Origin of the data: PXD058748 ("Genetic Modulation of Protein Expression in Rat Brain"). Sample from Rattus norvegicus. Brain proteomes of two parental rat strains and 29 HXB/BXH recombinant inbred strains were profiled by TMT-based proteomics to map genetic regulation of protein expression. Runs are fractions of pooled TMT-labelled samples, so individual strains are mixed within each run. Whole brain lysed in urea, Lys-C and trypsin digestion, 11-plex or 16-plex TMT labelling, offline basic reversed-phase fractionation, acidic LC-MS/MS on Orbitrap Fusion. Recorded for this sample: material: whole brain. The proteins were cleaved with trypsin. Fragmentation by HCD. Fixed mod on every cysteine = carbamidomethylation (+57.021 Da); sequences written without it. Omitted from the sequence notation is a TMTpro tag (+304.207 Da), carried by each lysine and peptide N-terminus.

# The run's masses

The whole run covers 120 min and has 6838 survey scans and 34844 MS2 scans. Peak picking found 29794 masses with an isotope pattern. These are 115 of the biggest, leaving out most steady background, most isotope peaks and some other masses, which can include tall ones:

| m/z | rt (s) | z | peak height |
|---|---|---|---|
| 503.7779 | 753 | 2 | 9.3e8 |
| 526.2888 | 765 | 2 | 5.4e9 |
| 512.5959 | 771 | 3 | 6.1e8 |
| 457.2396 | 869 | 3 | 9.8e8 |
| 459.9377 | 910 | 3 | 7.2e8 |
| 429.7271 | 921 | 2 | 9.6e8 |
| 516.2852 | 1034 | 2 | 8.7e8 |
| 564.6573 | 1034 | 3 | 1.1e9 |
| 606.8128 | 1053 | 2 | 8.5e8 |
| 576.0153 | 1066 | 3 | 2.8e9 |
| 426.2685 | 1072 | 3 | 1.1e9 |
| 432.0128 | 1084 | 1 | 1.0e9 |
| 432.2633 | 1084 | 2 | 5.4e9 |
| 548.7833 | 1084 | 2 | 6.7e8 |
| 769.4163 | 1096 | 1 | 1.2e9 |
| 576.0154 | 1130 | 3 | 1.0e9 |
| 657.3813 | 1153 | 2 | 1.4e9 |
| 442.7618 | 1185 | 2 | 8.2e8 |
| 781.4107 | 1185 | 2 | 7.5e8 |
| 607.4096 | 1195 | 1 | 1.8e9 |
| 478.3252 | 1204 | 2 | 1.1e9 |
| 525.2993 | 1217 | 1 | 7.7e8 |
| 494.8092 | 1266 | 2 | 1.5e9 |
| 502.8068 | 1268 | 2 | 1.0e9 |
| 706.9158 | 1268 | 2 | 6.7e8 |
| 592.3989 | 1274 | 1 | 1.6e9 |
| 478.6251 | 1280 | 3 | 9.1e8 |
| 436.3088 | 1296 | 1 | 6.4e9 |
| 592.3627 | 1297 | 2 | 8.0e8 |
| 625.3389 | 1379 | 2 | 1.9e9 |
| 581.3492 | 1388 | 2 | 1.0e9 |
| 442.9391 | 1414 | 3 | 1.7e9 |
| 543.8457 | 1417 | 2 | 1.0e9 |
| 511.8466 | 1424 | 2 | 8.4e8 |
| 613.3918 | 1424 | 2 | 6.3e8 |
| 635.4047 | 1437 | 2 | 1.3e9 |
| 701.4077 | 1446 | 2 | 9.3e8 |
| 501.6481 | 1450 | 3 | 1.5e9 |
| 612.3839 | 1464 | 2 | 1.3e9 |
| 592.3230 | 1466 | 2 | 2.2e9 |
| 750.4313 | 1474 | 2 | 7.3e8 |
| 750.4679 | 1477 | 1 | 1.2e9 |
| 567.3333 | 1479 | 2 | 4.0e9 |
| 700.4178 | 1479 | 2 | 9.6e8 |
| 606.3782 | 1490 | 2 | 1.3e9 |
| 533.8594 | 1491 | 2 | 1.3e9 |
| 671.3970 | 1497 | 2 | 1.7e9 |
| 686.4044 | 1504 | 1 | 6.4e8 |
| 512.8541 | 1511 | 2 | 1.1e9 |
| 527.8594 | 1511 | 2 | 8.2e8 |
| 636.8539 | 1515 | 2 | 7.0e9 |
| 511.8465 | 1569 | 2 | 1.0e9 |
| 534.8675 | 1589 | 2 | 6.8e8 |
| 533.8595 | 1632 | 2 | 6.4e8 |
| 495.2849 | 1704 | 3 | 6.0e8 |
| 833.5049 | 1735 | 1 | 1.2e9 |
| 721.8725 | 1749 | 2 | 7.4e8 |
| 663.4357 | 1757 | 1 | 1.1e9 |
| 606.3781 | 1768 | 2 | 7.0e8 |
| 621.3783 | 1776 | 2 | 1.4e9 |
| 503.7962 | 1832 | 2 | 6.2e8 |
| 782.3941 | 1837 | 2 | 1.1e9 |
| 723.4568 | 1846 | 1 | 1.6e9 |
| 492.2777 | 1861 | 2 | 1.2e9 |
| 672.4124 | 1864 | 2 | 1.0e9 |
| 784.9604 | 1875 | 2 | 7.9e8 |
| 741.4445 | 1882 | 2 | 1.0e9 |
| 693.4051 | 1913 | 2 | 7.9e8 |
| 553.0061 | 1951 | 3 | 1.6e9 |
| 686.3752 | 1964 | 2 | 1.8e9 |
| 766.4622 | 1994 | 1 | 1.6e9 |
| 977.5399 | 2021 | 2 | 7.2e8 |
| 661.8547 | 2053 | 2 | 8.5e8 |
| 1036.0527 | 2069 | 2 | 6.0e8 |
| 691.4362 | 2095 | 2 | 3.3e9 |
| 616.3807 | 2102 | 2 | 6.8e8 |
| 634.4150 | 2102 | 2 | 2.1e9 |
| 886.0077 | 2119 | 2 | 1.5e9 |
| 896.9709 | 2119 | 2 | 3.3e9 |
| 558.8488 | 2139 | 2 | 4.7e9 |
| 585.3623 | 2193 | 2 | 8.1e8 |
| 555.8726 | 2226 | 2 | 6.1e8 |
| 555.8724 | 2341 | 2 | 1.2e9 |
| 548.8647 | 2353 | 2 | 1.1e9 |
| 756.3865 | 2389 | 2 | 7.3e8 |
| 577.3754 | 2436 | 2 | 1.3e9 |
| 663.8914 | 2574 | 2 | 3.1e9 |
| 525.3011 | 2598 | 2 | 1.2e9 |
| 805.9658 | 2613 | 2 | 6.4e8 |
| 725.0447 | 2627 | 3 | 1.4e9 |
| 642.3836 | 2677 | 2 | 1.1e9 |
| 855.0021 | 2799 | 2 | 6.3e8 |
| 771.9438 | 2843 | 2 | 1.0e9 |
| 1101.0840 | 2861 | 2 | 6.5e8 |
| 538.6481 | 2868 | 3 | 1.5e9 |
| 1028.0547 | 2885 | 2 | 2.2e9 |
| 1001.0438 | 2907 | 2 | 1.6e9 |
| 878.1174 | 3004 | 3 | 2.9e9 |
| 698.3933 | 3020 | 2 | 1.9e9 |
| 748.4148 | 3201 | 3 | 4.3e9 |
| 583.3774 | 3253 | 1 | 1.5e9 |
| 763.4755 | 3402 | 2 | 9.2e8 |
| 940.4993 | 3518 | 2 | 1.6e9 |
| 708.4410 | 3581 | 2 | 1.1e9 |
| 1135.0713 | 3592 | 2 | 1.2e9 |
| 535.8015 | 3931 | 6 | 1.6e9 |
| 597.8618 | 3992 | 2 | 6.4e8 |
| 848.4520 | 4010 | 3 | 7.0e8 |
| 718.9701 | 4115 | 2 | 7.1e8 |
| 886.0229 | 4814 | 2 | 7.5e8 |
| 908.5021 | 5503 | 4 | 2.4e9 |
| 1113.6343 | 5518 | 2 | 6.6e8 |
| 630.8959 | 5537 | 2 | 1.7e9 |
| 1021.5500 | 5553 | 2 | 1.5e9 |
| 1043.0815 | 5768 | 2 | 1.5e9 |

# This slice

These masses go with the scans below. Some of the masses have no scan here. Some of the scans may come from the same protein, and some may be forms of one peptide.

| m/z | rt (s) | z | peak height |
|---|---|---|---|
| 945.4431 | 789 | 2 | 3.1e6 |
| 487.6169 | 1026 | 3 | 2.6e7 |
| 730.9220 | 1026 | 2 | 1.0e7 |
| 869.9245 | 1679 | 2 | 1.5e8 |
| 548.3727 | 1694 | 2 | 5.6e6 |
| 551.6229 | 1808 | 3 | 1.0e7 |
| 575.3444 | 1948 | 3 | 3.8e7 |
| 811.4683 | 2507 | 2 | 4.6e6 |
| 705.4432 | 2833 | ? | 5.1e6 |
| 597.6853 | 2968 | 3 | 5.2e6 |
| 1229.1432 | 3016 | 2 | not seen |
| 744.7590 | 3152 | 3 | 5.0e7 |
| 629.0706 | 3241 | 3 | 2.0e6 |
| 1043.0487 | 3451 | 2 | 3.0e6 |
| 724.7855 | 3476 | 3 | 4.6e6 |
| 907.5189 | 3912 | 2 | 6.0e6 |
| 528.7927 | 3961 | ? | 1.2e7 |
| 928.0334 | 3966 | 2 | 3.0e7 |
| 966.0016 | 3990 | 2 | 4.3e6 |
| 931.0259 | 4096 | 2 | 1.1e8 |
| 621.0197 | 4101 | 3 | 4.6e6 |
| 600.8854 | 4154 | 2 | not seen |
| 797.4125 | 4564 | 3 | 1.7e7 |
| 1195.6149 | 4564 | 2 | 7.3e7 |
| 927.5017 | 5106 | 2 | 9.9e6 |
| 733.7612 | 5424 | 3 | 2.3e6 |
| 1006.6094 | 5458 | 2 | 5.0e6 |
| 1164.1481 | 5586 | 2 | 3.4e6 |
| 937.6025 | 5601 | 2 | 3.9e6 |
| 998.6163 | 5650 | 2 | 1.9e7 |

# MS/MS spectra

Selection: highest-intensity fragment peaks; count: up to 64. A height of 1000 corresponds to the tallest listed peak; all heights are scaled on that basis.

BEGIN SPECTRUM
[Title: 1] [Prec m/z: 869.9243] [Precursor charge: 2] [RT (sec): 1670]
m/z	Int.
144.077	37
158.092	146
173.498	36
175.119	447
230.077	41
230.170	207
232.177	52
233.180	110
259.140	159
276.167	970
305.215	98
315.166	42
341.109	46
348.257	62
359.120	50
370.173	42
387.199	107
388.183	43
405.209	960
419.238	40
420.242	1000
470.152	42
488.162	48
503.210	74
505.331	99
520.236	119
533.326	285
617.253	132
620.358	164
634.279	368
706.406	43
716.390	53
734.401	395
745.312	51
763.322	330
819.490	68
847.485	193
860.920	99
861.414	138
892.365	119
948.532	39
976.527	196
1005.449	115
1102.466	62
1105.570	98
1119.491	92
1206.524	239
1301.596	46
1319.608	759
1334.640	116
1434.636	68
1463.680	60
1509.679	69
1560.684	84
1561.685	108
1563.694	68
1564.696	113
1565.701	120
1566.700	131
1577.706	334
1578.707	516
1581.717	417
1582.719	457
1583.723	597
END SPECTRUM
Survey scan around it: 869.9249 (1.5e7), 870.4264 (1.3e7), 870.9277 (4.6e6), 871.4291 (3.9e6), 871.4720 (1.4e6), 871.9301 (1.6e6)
Suggested sequence: DISNLEENDETR (confidence 0.99)
Source protein: Sodium-dependent neutral amino acid transporter SLC6A17 (Slc6a17, P31662)
Ions assigned: 158.092 = y1-NH3, 175.119 = y1, 230.077 = int ND, 259.140 = y2-NH3, 276.167 = y2, 305.215 = whole tag, 315.166 = int ISN, 341.109 = int END-H2O, 359.120 = int END, 387.199 = y3-H2O, 388.183 = y3-NH3, 405.209 = y3, 420.242 = b1, 488.162 = int EEND, 503.210 = y4-NH3, 505.331 = a2, 520.236 = y4, 533.326 = b2, 617.253 = y5-NH3, 620.358 = b3, 634.279 = y5, 706.406 = a4, 716.390 = b4-H2O, 734.401 = b4, 745.312 = y6-H2O, 763.322 = y6, 819.490 = a5, 847.485 = b5, 860.920 = precursor-H2O^2+, 861.414 = precursor-NH3^2+, 892.365 = y7, 948.532 = a6, 976.527 = b6, 1005.449 = y8, 1102.466 = y9-NH3, 1105.570 = b7, 1119.491 = y9, 1206.524 = y10, 1301.596 = y11-H2O, 1319.608 = y11, 1334.640 = b9, 1463.680 = b10

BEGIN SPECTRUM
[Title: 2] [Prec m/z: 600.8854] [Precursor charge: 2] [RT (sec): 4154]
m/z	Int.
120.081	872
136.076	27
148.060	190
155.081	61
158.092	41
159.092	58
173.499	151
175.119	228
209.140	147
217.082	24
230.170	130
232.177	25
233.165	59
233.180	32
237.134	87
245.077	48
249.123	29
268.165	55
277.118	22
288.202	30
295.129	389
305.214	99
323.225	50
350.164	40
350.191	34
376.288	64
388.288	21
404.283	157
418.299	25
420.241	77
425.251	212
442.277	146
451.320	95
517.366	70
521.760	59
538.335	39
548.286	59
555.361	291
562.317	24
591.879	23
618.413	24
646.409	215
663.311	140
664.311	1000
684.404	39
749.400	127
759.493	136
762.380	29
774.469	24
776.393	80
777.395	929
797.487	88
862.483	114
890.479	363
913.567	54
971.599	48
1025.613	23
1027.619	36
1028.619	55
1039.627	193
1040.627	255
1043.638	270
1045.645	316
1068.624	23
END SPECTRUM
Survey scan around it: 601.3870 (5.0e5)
Suggested sequence: VIELPGIR (confidence 0.99)
Source protein: Ubiquitin carboxyl-terminal hydrolase 11 (Usp11, Q5D006)
Ions assigned: 158.092 = y1-NH3, 175.119 = y1, 268.165 = int LPG, 288.202 = y2, 305.214 = whole tag, 376.288 = a1, 404.283 = b1, 425.251 = y4-NH3, 442.277 = y4, 517.366 = b2, 538.335 = y5-NH3, 555.361 = y5, 591.879 = precursor-H2O^2+, 618.413 = a3, 646.409 = b3, 684.404 = y6, 759.493 = b4, 797.487 = y7, 913.567 = b6

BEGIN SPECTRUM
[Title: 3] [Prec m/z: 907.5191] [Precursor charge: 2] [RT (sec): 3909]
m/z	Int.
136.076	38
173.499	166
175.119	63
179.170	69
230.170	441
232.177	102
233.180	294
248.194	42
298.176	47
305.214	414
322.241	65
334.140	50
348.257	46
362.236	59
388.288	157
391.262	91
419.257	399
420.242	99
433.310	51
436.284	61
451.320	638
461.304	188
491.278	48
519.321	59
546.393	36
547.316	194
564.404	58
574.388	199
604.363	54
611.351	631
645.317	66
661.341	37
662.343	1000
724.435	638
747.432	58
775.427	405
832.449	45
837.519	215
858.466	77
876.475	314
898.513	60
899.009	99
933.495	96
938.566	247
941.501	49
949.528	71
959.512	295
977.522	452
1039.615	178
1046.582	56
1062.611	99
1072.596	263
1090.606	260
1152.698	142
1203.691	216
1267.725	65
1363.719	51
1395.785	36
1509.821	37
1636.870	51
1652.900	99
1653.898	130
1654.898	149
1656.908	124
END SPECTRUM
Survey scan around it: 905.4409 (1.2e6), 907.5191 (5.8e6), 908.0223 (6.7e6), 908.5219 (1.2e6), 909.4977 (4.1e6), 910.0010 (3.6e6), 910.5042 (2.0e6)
Suggested sequence: NQDLTTILCK (confidence 0.99)
Source protein: Plexin C1 (Plxnc1, A0A8I5ZKT8)
Ions assigned: 305.214 = whole tag, 391.262 = a1, 419.257 = b1, 433.310 = y1-H2O, 451.320 = y1, 519.321 = a2, 547.316 = b2, 611.351 = y2, 645.317 = b3-NH3, 662.343 = b3, 724.435 = y3, 747.432 = a4, 775.427 = b4, 837.519 = y4, 858.466 = b5-H2O, 876.475 = b5, 898.513 = precursor-H2O^2+, 899.009 = precursor-NH3^2+, 938.566 = y5, 949.528 = a6, 959.512 = b6-H2O, 977.522 = b6, 1039.615 = y6, 1062.611 = a7, 1072.596 = b7-H2O, 1090.606 = b7, 1152.698 = y7, 1203.691 = b8, 1267.725 = y8, 1363.719 = b9, 1395.785 = y9

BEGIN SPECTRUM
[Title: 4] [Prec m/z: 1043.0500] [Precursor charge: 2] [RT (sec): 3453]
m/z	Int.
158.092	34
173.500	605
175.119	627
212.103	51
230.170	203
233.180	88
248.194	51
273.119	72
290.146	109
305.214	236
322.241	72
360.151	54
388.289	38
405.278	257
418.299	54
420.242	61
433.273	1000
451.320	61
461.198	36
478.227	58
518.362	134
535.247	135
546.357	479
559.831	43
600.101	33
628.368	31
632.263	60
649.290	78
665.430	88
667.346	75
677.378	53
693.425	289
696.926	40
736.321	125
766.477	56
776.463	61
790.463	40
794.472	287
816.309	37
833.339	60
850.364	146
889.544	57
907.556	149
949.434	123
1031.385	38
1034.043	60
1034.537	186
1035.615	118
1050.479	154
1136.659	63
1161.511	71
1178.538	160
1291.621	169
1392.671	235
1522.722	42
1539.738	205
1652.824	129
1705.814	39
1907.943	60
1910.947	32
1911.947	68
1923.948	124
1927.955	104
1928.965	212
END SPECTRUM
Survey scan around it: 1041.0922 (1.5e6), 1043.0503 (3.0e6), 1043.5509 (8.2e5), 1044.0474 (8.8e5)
Suggested sequence: QLFTLQTVNSNGTSDR (confidence 0.99)
Source protein: Ubiquitin carboxyl-terminal hydrolase 11 (Usp11, Q5D006)
Ions assigned: 158.092 = y1-NH3, 175.119 = y1, 273.119 = y2-NH3, 290.146 = y2, 305.214 = whole tag, 360.151 = y3-NH3, 405.278 = a1, 433.273 = b1, 461.198 = y4-NH3, 478.227 = y4, 518.362 = a2, 535.247 = y5, 546.357 = b2, 632.263 = y6-NH3, 649.290 = y6, 665.430 = a3, 693.425 = b3, 736.321 = y7, 766.477 = a4, 776.463 = b4-H2O, 794.472 = b4, 833.339 = y8-NH3, 850.364 = y8, 889.544 = b5-H2O, 907.556 = b5, 949.434 = y9, 1034.043 = precursor-H2O^2+, 1034.537 = precursor-NH3^2+, 1035.615 = b6, 1050.479 = y10, 1136.659 = b7, 1161.511 = y11-NH3, 1178.538 = y11, 1291.621 = y12, 1392.671 = y13, 1522.722 = y14-NH3, 1539.738 = y14, 1652.824 = y15

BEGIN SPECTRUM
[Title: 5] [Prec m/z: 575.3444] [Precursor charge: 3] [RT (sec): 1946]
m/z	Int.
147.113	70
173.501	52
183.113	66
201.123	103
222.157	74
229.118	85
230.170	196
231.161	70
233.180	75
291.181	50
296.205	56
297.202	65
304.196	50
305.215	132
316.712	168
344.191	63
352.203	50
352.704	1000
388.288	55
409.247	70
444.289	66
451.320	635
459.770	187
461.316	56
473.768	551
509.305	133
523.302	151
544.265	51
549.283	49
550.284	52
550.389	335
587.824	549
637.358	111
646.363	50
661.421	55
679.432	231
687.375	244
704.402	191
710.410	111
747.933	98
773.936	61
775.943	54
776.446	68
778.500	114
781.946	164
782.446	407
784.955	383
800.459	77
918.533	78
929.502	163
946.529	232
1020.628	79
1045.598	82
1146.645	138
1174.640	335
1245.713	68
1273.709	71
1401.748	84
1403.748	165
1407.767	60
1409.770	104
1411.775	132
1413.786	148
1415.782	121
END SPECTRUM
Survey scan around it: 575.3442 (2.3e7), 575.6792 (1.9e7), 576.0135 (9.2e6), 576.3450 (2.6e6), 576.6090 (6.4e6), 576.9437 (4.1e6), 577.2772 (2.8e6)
Suggested sequence: RQDLEVEVK (confidence 0.99)
Source protein: Extended synaptotagmin 2 (Esyt2, A0ABK0L8J3)
Ions assigned: 201.123 = int DL-CO, 229.118 = int DL, 231.161 = b1^2+, 305.215 = whole tag, 344.191 = b3-NH3^2+, 352.704 = b3^2+, 409.247 = b4^2+, 451.320 = y1, 461.316 = b1, 473.768 = b5^2+, 523.302 = b6^2+, 550.389 = y2, 587.824 = b7^2+, 637.358 = b8^2+, 661.421 = y3-H2O, 679.432 = y3, 687.375 = b3-NH3, 704.402 = b3, 778.500 = y4, 800.459 = b4-NH3, 918.533 = a5, 929.502 = b5-NH3, 946.529 = b5, 1020.628 = y6, 1045.598 = b6, 1146.645 = a7, 1174.640 = b7, 1245.713 = y8-H2O, 1273.709 = b8

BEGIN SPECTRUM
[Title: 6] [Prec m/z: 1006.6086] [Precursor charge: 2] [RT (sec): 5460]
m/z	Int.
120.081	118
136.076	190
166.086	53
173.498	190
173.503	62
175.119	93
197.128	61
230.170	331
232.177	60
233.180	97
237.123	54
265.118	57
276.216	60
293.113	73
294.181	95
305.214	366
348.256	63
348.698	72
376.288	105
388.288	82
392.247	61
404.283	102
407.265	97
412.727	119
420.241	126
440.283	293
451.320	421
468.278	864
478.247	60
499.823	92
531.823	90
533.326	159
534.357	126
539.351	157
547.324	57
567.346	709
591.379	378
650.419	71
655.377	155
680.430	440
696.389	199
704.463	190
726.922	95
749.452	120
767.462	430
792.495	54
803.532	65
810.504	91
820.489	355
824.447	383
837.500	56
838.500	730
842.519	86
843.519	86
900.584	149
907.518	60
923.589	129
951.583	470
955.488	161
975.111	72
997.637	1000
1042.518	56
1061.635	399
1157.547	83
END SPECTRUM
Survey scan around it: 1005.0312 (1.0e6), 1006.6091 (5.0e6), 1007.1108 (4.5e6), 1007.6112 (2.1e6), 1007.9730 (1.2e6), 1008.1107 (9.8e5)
Suggested sequence: YVISAIPPVLGM[+15.9949]K (confidence 0.99)
Source protein: Amine oxidase [flavin-containing] B (Maob, P19643)
Ions assigned: 136.076 = immonium Y, 197.128 = int PV, 294.181 = int PPV, 305.214 = whole tag, 407.265 = int IPPV, 440.283 = a1, 451.320 = y1, 468.278 = b1, 534.357 = y2-CH4SO, 539.351 = a2, 567.346 = b2, 591.379 = y3-CH4SO, 655.377 = y3, 680.430 = b3, 704.463 = y4-CH4SO, 749.452 = b4-H2O, 767.462 = b4, 803.532 = y5-CH4SO, 810.504 = a5, 820.489 = b5-H2O, 838.500 = b5, 900.584 = y6-CH4SO, 923.589 = a6, 951.583 = b6, 997.637 = y7-CH4SO, 1061.635 = y7

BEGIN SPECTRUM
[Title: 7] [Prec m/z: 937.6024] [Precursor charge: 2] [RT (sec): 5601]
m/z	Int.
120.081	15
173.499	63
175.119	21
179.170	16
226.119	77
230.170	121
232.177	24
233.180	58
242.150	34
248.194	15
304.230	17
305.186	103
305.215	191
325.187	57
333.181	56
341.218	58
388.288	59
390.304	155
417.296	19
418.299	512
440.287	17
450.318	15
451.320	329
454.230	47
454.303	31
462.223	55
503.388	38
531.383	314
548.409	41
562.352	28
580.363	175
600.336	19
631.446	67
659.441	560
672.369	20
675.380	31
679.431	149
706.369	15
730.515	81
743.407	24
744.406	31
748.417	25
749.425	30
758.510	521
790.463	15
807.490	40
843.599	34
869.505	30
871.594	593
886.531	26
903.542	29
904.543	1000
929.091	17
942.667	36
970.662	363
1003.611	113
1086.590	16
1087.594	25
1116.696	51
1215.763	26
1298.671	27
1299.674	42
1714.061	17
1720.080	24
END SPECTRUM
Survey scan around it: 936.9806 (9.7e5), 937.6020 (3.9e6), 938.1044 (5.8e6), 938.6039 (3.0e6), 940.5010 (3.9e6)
Suggested sequence: LLQVLVPQVEK (confidence 0.99)
Source protein: HID1 domain containing (Hid1, D4A0C3)
Ions assigned: 226.119 = int PQ, 242.150 = int LQ, 305.215 = whole tag, 325.187 = int VPQ, 341.218 = int LQV, 390.304 = a1, 418.299 = b1, 440.287 = int QVLV, 451.320 = y1, 454.230 = int PQVE, 454.303 = int LQVL, 503.388 = a2, 531.383 = b2, 562.352 = y2-H2O, 580.363 = y2, 631.446 = a3, 659.441 = b3, 679.431 = y3, 730.515 = a4, 758.510 = b4, 790.463 = y4-NH3, 807.490 = y4, 843.599 = a5, 871.594 = b5, 886.531 = y5-H2O, 904.543 = y5, 929.091 = precursor-NH3^2+, 942.667 = a6, 970.662 = b6, 1003.611 = y6, 1116.696 = y7, 1215.763 = y8

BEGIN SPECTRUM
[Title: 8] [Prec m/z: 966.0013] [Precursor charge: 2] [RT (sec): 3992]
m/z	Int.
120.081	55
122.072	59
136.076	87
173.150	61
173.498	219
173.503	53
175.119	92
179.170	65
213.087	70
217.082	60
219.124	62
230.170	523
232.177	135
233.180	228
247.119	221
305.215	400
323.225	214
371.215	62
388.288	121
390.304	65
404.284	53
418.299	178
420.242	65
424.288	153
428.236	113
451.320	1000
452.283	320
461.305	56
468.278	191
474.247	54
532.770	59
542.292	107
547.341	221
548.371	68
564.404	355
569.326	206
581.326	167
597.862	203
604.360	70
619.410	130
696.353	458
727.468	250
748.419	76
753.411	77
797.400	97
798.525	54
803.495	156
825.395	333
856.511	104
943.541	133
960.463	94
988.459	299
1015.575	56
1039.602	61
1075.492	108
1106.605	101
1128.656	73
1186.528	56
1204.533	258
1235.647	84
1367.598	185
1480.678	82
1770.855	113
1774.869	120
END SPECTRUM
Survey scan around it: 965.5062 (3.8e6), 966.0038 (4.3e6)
Suggested sequence: FEDEYSEYLK (confidence 0.99)
Source protein: Peptidyl-prolyl cis-trans isomerase-like 3 (Ppil3, Q812D3)
Ions assigned: 120.081 = immonium F, 136.076 = immonium Y, 217.082 = int SE, 305.215 = whole tag, 424.288 = a1, 451.320 = y1, 452.283 = b1, 564.404 = y2, 581.326 = b2, 696.353 = b3, 727.468 = y3, 797.400 = a4, 825.395 = b4, 856.511 = y4, 943.541 = y5, 960.463 = a5, 988.459 = b5, 1075.492 = b6, 1106.605 = y6, 1186.528 = b7-H2O, 1204.533 = b7, 1235.647 = y7, 1367.598 = b8, 1480.678 = b9

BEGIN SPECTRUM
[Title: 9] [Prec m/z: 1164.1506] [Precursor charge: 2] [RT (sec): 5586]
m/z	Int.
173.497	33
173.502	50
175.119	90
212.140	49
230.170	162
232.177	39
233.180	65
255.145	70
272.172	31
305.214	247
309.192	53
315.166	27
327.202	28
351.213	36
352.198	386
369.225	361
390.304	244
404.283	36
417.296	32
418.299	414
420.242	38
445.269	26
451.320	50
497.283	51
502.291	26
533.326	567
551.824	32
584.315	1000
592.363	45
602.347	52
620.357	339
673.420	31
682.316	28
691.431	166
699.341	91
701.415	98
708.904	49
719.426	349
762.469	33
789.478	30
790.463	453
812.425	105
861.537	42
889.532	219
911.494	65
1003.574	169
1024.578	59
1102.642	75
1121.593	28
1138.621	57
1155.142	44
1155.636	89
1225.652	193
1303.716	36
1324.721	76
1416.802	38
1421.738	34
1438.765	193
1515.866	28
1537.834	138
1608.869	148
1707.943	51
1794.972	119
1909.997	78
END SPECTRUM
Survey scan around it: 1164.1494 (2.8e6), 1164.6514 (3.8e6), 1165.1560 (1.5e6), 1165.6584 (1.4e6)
Suggested sequence: IDSVAVNVSNLVLDSQPPR (confidence 0.99)
Source protein: ubiquitinyl hydrolase 1 (Otud6b, A0A1W2Q6D9)
Ions assigned: 175.119 = y1, 255.145 = y2-NH3, 272.172 = y2, 305.214 = whole tag, 315.166 = int SNL, 327.202 = int NLV, 351.213 = y3-H2O, 352.198 = y3-NH3, 369.225 = y3, 390.304 = a1, 418.299 = b1, 497.283 = y4, 533.326 = b2, 584.315 = y5, 592.363 = a3, 602.347 = b3-H2O, 620.357 = b3, 682.316 = y6-NH3, 691.431 = a4, 699.341 = y6, 701.415 = b4-H2O, 719.426 = b4, 762.469 = a5, 790.463 = b5, 812.425 = y7, 861.537 = a6, 889.532 = b6, 911.494 = y8, 1003.574 = b7, 1024.578 = y9, 1102.642 = b8, 1121.593 = y10-NH3, 1138.621 = y10, 1155.142 = precursor-H2O^2+, 1155.636 = precursor-NH3^2+, 1225.652 = y11, 1303.716 = b10, 1324.721 = y12, 1416.802 = b11, 1421.738 = y13-NH3, 1438.765 = y13, 1515.866 = b12, 1537.834 = y14, 1608.869 = y15, 1707.943 = y16, 1794.972 = y17, 1909.997 = y18

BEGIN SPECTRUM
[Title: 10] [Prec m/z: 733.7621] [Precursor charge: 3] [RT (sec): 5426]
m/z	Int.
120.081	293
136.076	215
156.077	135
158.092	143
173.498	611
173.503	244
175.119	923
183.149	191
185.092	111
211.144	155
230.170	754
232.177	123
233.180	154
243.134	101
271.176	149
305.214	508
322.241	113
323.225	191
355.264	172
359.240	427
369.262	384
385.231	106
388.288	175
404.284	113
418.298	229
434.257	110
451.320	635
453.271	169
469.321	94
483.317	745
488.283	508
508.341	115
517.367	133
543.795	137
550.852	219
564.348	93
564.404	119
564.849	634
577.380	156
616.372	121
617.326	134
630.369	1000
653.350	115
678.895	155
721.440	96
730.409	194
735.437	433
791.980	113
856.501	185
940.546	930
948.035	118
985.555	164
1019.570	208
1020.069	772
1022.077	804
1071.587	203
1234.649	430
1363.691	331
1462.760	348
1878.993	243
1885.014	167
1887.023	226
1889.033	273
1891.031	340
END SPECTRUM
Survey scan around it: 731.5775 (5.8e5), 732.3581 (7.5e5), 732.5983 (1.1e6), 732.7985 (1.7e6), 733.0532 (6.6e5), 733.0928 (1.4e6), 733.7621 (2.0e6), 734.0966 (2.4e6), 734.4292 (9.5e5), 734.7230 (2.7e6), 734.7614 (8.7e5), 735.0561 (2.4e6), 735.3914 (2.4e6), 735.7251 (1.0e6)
Suggested sequence: KVEYMPLLEEALR (confidence 0.99)
Source protein: Acyl-CoA synthetase short-chain family member 3, mitochondrial (Acss3, A0A0G2K047)
Ions assigned: 136.076 = immonium Y, 158.092 = y1-NH3, 175.119 = y1, 183.149 = int PL-CO, 211.144 = int PL, 243.134 = int LE, 271.176 = y2-NH3, 305.214 = whole tag, 359.240 = y3, 369.262 = b1^2+, 453.271 = int PLLE, 483.317 = b3^2+, 488.283 = y4, 564.849 = b4^2+, 617.326 = y5, 630.369 = b5^2+, 653.350 = int PLLEEA, 678.895 = b6^2+, 730.409 = y6, 735.437 = b7^2+, 791.980 = b8^2+, 856.501 = b9^2+, 940.546 = y8, 948.035 = b11-NH3^2+, 1071.587 = y9, 1234.649 = y10, 1363.691 = y11, 1462.760 = y12

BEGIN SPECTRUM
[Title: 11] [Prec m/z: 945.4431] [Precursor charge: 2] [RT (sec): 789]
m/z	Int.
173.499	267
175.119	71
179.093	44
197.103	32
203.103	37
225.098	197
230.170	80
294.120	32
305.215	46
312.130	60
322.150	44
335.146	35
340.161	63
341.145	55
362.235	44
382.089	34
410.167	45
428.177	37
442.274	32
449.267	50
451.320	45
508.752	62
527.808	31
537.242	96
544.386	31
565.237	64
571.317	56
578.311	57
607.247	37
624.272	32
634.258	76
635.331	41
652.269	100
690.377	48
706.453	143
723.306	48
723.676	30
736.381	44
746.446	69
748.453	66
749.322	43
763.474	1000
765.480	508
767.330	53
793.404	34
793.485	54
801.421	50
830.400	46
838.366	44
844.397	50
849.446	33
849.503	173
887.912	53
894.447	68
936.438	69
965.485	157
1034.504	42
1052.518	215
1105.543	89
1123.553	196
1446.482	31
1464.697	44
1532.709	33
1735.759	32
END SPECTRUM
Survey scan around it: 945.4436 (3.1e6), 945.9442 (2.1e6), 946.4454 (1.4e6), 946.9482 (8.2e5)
Suggested sequence: GSEGTGTASAPDQSHSP (confidence 0.99)
Source protein: Mitochondrial ribosomal protein S2 (Mrps2, A0ABK0L579)
Ions assigned: 203.103 = y2, 294.120 = int SHS-H2O, 305.215 = whole tag, 312.130 = int SHS, 322.150 = y3-H2O, 340.161 = y3, 341.145 = int PDQ, 362.235 = b1, 428.177 = int PDQS, 449.267 = b2, 537.242 = y5-H2O, 565.237 = int PDQSH, 578.311 = b3, 635.331 = b4, 652.269 = y6-H2O, 736.381 = b5, 749.322 = y7-H2O, 767.330 = y7, 793.404 = b6, 838.366 = y8, 844.397 = b15^2+, 887.912 = b16^2+, 894.447 = b7, 936.438 = precursor-H2O^2+, 965.485 = b8, 1034.504 = b9-H2O, 1052.518 = b9, 1105.543 = b10-H2O, 1123.553 = b10, 1532.709 = b14-H2O

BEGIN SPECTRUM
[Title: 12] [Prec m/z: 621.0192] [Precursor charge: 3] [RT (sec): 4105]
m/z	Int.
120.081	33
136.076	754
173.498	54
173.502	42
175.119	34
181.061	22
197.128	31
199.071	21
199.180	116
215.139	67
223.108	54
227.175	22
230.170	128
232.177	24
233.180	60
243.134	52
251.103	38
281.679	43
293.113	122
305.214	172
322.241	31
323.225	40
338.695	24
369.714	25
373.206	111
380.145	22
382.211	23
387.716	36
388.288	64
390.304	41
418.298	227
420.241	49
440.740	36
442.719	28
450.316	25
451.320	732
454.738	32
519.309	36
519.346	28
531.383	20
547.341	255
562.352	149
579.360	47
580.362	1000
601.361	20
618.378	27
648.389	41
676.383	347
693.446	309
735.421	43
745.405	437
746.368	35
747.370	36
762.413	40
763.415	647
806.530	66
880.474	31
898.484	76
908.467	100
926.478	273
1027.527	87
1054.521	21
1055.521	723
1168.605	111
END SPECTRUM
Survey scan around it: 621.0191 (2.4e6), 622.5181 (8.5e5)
Suggested sequence: LEESYELIEK (confidence 0.99)
Source protein: Phospholipid-transporting ATPase (Atp8a1, A0A8I5ZKC1)
Ions assigned: 136.076 = immonium Y, 199.180 = int LI-CO, 215.139 = int EL-CO, 223.108 = int SY-CO, 227.175 = int LI, 243.134 = int EL, 251.103 = int SY, 281.679 = y2-H2O^2+, 293.113 = int YE, 305.214 = whole tag, 380.145 = int ESY, 390.304 = a1, 418.298 = b1, 451.320 = y1, 519.346 = a2, 547.341 = b2, 562.352 = y2-H2O, 580.362 = y2, 648.389 = a3, 676.383 = b3, 693.446 = y3, 735.421 = a4, 745.405 = b4-H2O, 763.415 = b4, 806.530 = y4, 898.484 = a5, 908.467 = b5-H2O, 926.478 = b5, 1027.527 = a6, 1055.521 = b6, 1168.605 = b7

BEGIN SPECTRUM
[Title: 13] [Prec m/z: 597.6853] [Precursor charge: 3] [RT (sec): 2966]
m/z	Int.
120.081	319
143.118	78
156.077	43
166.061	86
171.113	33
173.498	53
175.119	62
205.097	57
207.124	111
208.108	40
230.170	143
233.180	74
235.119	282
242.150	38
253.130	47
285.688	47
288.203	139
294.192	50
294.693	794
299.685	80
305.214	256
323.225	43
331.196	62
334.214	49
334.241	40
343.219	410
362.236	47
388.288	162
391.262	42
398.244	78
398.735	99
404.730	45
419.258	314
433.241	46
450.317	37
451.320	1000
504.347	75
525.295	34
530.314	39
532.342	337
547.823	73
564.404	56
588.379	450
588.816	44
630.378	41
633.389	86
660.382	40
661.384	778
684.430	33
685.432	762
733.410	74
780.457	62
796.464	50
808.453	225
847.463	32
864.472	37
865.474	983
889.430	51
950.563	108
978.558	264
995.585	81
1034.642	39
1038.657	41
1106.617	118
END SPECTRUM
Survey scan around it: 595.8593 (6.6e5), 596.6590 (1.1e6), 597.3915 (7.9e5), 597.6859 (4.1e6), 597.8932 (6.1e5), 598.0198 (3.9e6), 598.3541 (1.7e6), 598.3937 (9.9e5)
Suggested sequence: NLEFGLQPHK (confidence 0.99)
Source protein: G/T mismatch-specific thymine DNA glycosylase (Tdg, A0A096MK32)
Ions assigned: 120.081 = immonium F, 143.118 = int GL-CO, 171.113 = int GL, 205.097 = int FG, 207.124 = int PH-CO, 235.119 = int PH, 242.150 = int LQ, 294.693 = y2^2+, 305.214 = whole tag, 343.219 = y3^2+, 391.262 = a1, 398.735 = y4-NH3^2+, 419.258 = b1, 451.320 = y1, 504.347 = a2, 532.342 = b2, 588.379 = y2, 633.389 = a3, 661.384 = b3, 685.432 = y3, 780.457 = a4, 796.464 = y4-NH3, 808.453 = b4, 847.463 = b5-H2O, 865.474 = b5, 950.563 = a6, 978.558 = b6, 1106.617 = b7

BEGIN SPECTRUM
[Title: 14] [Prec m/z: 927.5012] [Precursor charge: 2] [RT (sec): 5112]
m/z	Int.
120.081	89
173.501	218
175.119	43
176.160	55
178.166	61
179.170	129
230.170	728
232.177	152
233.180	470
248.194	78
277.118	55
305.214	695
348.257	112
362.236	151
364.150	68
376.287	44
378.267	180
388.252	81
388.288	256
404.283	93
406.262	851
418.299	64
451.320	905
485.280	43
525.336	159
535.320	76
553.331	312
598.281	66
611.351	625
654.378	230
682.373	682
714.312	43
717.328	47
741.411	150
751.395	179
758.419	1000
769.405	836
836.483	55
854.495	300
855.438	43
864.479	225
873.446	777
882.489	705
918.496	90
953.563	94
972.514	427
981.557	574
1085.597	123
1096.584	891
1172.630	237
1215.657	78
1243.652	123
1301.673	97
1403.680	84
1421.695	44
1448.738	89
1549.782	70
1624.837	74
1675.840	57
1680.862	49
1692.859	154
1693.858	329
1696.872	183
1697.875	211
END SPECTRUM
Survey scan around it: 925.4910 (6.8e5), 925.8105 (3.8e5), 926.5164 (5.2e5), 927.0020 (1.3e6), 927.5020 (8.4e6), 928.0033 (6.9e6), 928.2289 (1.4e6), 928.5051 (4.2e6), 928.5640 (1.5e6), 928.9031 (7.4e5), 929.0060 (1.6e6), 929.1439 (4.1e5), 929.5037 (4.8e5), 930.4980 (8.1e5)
Suggested sequence: TFESLVDFCK (confidence 0.99)
Source protein: Hydroxyacyl-coenzyme A dehydrogenase, mitochondrial (Hadh, Q9WVK7)
Ions assigned: 120.081 = immonium F, 277.118 = int FE, 305.214 = whole tag, 364.150 = int FES, 378.267 = a1, 406.262 = b1, 451.320 = y1, 525.336 = a2, 535.320 = b2-H2O, 553.331 = b2, 611.351 = y2, 654.378 = a3, 682.373 = b3, 741.411 = a4, 751.395 = b4-H2O, 758.419 = y3, 769.405 = b4, 854.495 = a5, 855.438 = y4-H2O, 864.479 = b5-H2O, 873.446 = y4, 882.489 = b5, 918.496 = precursor-H2O^2+, 953.563 = a6, 972.514 = y5, 981.557 = b6, 1085.597 = y6, 1096.584 = b7, 1172.630 = y7, 1215.657 = a8, 1243.652 = b8, 1301.673 = y8, 1403.680 = b9, 1448.738 = y9

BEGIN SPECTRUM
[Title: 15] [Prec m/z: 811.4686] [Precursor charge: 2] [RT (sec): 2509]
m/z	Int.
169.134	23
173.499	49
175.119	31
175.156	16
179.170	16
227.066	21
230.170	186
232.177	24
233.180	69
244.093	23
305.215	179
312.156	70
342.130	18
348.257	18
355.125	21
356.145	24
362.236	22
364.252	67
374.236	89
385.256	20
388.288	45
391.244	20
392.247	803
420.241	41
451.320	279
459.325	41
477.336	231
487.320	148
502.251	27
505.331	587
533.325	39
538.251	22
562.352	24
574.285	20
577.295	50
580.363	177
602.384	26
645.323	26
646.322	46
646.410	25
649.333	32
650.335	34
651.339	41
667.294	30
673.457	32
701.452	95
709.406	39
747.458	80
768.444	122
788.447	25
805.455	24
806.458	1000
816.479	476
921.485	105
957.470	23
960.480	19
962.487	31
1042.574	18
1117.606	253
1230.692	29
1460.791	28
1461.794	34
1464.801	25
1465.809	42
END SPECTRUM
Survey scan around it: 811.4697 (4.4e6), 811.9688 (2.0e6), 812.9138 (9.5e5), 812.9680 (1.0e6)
Suggested sequence: SIPVDPEEK (confidence 0.99)
Source protein: Chromodomain helicase DNA binding protein 2 (Chd2, A0A0G2KA92)
Ions assigned: 305.215 = whole tag, 312.156 = int PVD, 342.130 = int DPE, 356.145 = int PEE, 364.252 = a1, 392.247 = b1, 451.320 = y1, 477.336 = a2, 487.320 = b2-H2O, 505.331 = b2, 538.251 = int PVDPE, 562.352 = y2-H2O, 580.363 = y2, 602.384 = b3, 667.294 = int PVDPEE, 673.457 = a4, 701.452 = b4, 709.406 = y3, 788.447 = y4-H2O, 806.458 = y4, 816.479 = b5, 921.485 = y5, 1042.574 = b7, 1117.606 = y7, 1230.692 = y8

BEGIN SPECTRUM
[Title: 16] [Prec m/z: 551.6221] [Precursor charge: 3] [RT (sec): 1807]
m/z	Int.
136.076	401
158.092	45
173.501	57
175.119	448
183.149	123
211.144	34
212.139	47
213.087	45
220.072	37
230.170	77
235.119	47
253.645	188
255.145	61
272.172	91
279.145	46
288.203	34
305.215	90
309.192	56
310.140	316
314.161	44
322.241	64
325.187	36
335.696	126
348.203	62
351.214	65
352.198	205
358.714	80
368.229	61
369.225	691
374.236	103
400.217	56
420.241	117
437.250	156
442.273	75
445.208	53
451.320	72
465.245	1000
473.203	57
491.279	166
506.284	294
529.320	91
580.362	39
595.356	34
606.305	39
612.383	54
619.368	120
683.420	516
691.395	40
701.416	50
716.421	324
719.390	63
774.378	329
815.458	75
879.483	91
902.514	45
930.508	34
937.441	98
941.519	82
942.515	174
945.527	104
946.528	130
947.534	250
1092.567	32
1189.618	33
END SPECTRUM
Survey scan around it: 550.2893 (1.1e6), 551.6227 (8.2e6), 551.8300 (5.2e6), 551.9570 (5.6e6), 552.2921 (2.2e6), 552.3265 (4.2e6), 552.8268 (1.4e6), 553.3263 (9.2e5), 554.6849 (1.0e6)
Suggested sequence: CPPDYPIHPPR (confidence 0.99)
Source protein: Ubiquitin-conjugating enzyme E2 Z (Ube2z, Q3B7D1)
Ions assigned: 136.076 = immonium Y, 158.092 = y1-NH3, 175.119 = y1, 183.149 = int PI-CO, 211.144 = int PI, 213.087 = int PD, 235.119 = int HP, 253.645 = y4^2+, 255.145 = y2-NH3, 272.172 = y2, 305.215 = whole tag, 310.140 = int PPD, 348.203 = int PIH, 351.214 = y3-H2O, 352.198 = y3-NH3, 358.714 = y6^2+, 369.225 = y3, 437.250 = a1, 465.245 = b1, 473.203 = int PPDY, 506.284 = y4, 619.368 = y5, 716.421 = y6, 774.378 = b4, 879.483 = y7, 937.441 = b5

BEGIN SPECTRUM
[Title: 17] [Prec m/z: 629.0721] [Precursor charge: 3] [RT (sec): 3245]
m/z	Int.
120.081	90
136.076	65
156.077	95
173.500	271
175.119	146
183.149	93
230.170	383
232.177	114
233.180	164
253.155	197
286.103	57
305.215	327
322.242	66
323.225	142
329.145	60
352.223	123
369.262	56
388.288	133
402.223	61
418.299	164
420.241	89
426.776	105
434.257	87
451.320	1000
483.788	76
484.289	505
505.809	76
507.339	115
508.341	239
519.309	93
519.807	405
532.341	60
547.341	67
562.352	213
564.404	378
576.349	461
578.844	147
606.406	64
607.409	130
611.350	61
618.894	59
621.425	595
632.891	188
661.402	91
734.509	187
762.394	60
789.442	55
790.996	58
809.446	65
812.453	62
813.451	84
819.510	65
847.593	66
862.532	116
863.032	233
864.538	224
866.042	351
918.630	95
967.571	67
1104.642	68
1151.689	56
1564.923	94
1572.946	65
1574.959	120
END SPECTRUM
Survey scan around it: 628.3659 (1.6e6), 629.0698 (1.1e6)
Suggested sequence: KDDALIGLK (confidence 0.99)
Source protein: 4-hydroxybenzoate polyprenyltransferase, mitochondrial (Coq2, Q499N4)
Ions assigned: 305.215 = whole tag, 369.262 = b1^2+, 426.776 = b2^2+, 451.320 = y1, 484.289 = b3^2+, 519.807 = b4^2+, 564.404 = y2, 576.349 = b5^2+, 621.425 = y3, 632.891 = b6^2+, 661.402 = b7^2+, 734.509 = y4, 847.593 = y5, 918.630 = y6, 967.571 = b3, 1151.689 = b5

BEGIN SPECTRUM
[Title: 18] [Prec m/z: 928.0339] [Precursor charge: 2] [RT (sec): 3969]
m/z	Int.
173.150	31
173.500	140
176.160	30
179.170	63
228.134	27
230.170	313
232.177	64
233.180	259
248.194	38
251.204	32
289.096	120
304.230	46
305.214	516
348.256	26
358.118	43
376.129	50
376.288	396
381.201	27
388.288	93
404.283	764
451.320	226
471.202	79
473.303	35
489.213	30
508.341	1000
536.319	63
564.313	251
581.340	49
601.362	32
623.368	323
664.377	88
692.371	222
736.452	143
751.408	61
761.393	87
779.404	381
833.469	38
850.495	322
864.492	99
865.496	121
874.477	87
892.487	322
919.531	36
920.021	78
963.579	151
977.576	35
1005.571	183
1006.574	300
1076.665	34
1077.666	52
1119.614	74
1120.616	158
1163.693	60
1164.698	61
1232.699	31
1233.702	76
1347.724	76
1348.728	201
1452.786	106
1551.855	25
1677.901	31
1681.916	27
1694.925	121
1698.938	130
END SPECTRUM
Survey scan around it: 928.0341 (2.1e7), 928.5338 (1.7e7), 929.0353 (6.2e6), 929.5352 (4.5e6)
Suggested sequence: VCQSLINLDGK (confidence 0.99)
Source protein: Type 2 phosphatidylinositol 4,5-bisphosphate 4-phosphatase (Pip4p2, Q4V888)
Ions assigned: 228.134 = int IN, 289.096 = int CQ, 305.214 = whole tag, 358.118 = int CQS-H2O, 376.129 = int CQS, 376.288 = a1, 404.283 = b1, 451.320 = y1, 489.213 = int CQSL, 508.341 = y2, 536.319 = a2, 564.313 = b2, 623.368 = y3, 664.377 = a3, 692.371 = b3, 736.452 = y4, 751.408 = a4, 761.393 = b4-H2O, 779.404 = b4, 833.469 = y5-NH3, 850.495 = y5, 864.492 = a5, 874.477 = b5-H2O, 892.487 = b5, 963.579 = y6, 977.576 = a6, 1005.571 = b6, 1076.665 = y7, 1119.614 = b7, 1163.693 = y8, 1164.698 = y8 13C, 1232.699 = b8, 1347.724 = b9

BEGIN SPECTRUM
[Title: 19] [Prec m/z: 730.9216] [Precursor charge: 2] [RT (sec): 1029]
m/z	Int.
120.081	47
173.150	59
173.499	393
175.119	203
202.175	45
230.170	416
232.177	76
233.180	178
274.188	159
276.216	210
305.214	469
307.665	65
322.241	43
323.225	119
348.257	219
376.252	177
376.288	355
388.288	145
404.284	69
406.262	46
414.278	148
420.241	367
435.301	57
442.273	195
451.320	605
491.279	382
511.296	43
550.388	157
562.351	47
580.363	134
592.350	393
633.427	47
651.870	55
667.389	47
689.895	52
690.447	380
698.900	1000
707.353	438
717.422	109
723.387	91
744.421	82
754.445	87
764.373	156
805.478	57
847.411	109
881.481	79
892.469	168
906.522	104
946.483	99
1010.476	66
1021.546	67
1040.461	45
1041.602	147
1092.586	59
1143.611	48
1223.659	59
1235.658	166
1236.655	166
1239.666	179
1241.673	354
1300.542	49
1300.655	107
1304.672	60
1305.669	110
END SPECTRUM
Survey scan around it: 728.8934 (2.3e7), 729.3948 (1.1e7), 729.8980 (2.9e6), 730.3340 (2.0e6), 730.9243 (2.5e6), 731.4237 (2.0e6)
Suggested sequence: DPNLHEK (confidence 0.85)
Source protein: Acyl-coenzyme A thioesterase 8 (Acot8, Q8VHK0)
Ions assigned: 305.214 = whole tag, 420.241 = b1, 451.320 = y1, 562.351 = y2-H2O, 580.363 = y2, 717.422 = y3, 744.421 = b4, 881.481 = b5, 1041.602 = y6

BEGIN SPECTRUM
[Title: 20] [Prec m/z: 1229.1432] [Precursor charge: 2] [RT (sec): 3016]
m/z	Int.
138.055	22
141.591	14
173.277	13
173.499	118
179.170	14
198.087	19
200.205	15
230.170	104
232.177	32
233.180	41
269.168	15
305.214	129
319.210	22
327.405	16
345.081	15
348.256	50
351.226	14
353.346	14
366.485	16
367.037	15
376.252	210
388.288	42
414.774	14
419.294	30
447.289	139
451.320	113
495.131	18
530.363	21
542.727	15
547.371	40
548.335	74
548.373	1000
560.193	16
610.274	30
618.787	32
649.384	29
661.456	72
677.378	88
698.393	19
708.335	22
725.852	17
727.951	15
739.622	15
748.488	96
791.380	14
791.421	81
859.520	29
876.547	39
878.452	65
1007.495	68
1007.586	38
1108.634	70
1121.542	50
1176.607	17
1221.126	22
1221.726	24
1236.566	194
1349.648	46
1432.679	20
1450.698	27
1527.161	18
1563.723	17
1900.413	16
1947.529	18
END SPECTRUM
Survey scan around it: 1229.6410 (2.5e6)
Suggested sequence: AATENSENDITMQSLPK (confidence 0.99)
Source protein: Transcriptional regulator ATRX (Atrx, A0A8I6GFB1)
Ions assigned: 305.214 = whole tag, 348.256 = a1, 376.252 = b1, 419.294 = a2, 447.289 = b2, 451.320 = y1, 530.363 = y2-H2O, 548.335 = b3, 548.373 = y2, 649.384 = a4, 661.456 = y3, 677.378 = b4, 748.488 = y4, 791.421 = b5, 859.520 = y5-NH3, 876.547 = y5, 878.452 = b6, 1007.495 = b7, 1007.586 = y6, 1108.634 = y7, 1121.542 = b8, 1221.726 = y8, 1236.566 = b9, 1349.648 = b10, 1432.679 = b11-H2O, 1450.698 = b11, 1563.723 = b12-H2O

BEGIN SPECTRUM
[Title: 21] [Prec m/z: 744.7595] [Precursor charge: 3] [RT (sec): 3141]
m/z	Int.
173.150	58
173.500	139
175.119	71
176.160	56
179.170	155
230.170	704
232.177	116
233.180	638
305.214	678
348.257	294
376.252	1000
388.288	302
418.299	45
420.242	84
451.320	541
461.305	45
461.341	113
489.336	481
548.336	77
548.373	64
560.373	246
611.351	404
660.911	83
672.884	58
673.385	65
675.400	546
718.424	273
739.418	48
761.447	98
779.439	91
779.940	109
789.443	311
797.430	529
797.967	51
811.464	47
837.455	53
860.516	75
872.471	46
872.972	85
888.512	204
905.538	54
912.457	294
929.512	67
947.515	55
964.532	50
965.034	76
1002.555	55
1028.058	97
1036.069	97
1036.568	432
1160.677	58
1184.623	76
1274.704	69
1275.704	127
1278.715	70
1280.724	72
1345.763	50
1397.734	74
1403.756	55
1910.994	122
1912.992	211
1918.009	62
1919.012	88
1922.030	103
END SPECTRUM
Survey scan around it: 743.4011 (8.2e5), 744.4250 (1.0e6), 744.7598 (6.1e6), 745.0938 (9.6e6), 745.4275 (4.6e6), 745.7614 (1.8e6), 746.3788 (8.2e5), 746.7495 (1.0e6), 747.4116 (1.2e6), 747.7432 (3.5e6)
Suggested sequence: AIADNVKDWCK (confidence 0.99)
Source protein: Triosephosphate isomerase (Tpi1, P48500)
Ions assigned: 305.214 = whole tag, 348.257 = a1, 376.252 = b1, 451.320 = y1, 461.341 = a2, 489.336 = b2, 548.336 = int KD, 560.373 = b3, 611.351 = y2, 660.911 = b7^2+, 672.884 = y5^2+, 673.385 = y5^2+ 13C, 675.400 = b4, 718.424 = b8^2+, 761.447 = a5, 779.439 = y7^2+, 779.940 = y7^2+ 13C, 789.443 = b5, 797.430 = y3, 811.464 = b9^2+, 860.516 = a6, 872.471 = y9^2+, 872.972 = y9^2+ 13C, 888.512 = b6, 912.457 = y4

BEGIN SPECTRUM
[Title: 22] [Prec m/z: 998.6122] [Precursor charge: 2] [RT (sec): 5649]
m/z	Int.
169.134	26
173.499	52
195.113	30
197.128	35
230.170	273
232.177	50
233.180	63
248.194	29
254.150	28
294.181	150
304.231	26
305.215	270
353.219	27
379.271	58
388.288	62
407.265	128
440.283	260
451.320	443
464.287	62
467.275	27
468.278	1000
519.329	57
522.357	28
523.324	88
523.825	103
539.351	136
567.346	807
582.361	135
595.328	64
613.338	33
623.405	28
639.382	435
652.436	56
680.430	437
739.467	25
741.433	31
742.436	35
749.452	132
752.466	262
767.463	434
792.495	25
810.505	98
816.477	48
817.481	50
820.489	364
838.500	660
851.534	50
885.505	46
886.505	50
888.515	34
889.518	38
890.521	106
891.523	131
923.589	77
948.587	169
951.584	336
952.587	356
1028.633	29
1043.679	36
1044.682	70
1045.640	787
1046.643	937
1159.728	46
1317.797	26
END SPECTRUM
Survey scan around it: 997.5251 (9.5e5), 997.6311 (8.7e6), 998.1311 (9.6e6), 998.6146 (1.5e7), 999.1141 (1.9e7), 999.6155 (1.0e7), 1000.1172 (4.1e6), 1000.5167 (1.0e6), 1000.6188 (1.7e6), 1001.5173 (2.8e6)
Relative to scan 6, the neutral mass is about 15.99 Da lighter. The peaks in common include that scan's b1, b2, b3, b4, b5, b6 and y1. Shifted by that mass: that scan's y3 to 639.382, y7 to 1045.640.
Suggested sequence: YVISAIPPVLGMK (confidence 0.99)
Source protein: Amine oxidase [flavin-containing] B (Maob, P19643)
Ions assigned: 169.134 = int PV-CO, 195.113 = int PP, 197.128 = int PV, 294.181 = int PPV, 305.215 = whole tag, 407.265 = int IPPV, 440.283 = a1, 451.320 = y1, 464.287 = int PPVLG, 468.278 = b1, 523.324 = y7^2+, 523.825 = y7^2+ 13C, 539.351 = a2, 567.346 = b2, 582.361 = y2, 595.328 = int PPVLGM, 639.382 = y3, 652.436 = a3, 680.430 = b3, 739.467 = a4, 749.452 = b4-H2O, 752.466 = y4, 767.463 = b4, 810.505 = a5, 820.489 = b5-H2O, 838.500 = b5, 851.534 = y5, 923.589 = a6, 948.587 = y6, 951.584 = b6, 952.587 = b6 13C, 1045.640 = y7, 1046.643 = y7 13C

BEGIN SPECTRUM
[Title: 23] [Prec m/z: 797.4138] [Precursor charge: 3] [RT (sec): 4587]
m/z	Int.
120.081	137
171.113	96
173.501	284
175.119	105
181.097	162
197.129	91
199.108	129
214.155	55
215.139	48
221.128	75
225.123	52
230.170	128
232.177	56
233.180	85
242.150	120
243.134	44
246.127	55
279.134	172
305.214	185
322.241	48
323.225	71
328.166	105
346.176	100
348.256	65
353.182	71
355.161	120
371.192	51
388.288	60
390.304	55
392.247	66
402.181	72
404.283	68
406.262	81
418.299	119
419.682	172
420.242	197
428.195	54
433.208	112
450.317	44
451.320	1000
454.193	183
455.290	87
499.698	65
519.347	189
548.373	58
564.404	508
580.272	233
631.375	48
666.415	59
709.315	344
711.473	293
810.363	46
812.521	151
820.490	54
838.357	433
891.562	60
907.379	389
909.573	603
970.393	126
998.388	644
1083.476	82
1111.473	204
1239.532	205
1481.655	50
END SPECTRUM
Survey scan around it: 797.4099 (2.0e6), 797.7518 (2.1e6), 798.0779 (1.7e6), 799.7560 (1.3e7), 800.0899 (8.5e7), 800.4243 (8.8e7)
Suggested sequence: DCEECIQLEPTFIK (confidence 0.99)
Source protein: Stress-induced-phosphoprotein 1 (Stip1, O35814)
Ions assigned: 120.081 = immonium F, 171.113 = int PT-CO, 181.097 = int PT-H2O, 199.108 = int PT, 214.155 = int IQ-CO, 215.139 = int LE-CO, 225.123 = int LE-H2O, 242.150 = int IQ, 243.134 = int LE, 305.214 = whole tag, 328.166 = int PTF-H2O, 346.176 = int PTF, 353.182 = int QLE-H2O, 371.192 = int QLE, 392.247 = a1, 402.181 = int CIQ, 420.242 = b1, 451.320 = y1, 455.290 = y5^2+, 564.404 = y2, 580.272 = b2, 631.375 = y8-H2O^2+, 709.315 = b3, 711.473 = y3, 810.363 = a4, 812.521 = y4, 838.357 = b4, 891.562 = y5-H2O, 909.573 = y5, 970.393 = a5, 998.388 = b5, 1083.476 = a6, 1111.473 = b6, 1239.532 = b7, 1481.655 = b9

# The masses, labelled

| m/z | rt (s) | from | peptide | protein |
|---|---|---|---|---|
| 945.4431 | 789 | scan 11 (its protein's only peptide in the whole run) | GSEGTGTASAPDQSHSP | Mrps2 (rests on one peptide) |
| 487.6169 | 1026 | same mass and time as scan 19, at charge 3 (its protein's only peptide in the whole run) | DPNLHEK | Acot8 (rests on one peptide) |
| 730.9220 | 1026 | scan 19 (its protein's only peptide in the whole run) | DPNLHEK | Acot8 (rests on one peptide) |
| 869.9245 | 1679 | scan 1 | DISNLEENDETR | Slc6a17 |
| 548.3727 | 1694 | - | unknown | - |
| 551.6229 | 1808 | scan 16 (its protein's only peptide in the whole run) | CPPDYPIHPPR | Ube2z (rests on one peptide) |
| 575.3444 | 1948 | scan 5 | RQDLEVEVK | Esyt2 |
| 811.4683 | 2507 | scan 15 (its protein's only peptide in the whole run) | SIPVDPEEK | Chd2 (rests on one peptide) |
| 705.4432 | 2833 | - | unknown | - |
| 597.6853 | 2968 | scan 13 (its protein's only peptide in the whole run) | NLEFGLQPHK | Tdg (rests on one peptide) |
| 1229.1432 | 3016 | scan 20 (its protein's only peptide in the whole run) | AATENSENDITMQSLPK | Atrx (rests on one peptide) |
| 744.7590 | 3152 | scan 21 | AIADNVKDWCK | Tpi1 |
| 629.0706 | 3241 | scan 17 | KDDALIGLK | Coq2 |
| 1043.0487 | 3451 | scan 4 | QLFTLQTVNSNGTSDR | Usp11 |
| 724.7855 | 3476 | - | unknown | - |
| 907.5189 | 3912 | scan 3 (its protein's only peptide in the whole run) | NQDLTTILCK | Plxnc1 (rests on one peptide) |
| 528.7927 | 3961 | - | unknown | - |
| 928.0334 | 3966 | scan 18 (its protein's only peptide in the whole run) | VCQSLINLDGK | Pip4p2 (rests on one peptide) |
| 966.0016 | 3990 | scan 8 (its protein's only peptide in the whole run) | FEDEYSEYLK | Ppil3 (rests on one peptide) |
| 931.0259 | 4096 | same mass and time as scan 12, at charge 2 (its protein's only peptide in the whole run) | LEESYELIEK | Atp8a1 (rests on one peptide) |
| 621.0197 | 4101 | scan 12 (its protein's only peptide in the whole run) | LEESYELIEK | Atp8a1 (rests on one peptide) |
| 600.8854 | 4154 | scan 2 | VIELPGIR | Usp11 |
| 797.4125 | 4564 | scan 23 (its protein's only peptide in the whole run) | DCEECIQLEPTFIK | Stip1 (rests on one peptide) |
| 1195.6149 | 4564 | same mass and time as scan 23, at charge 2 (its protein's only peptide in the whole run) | DCEECIQLEPTFIK | Stip1 (rests on one peptide) |
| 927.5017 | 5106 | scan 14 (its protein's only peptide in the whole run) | TFESLVDFCK | Hadh (rests on one peptide) |
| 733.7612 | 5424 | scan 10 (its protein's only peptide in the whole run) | KVEYMPLLEEALR | Acss3 (rests on one peptide) |
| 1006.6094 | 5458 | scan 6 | YVISAIPPVLGM[+15.9949]K | Maob |
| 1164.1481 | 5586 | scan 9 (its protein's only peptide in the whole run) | IDSVAVNVSNLVLDSQPPR | Otud6b (rests on one peptide) |
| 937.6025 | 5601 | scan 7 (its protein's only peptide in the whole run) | LLQVLVPQVEK | Hid1 (rests on one peptide) |
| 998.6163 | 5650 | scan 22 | YVISAIPPVLGMK | Maob |

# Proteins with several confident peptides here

- Scans 2 and 4: 2 peptides of Ubiquitin carboxyl-terminal hydrolase 11 (Usp11, Q5D006). These scans cover residues 132-139 and 674-689 of its 921 residues.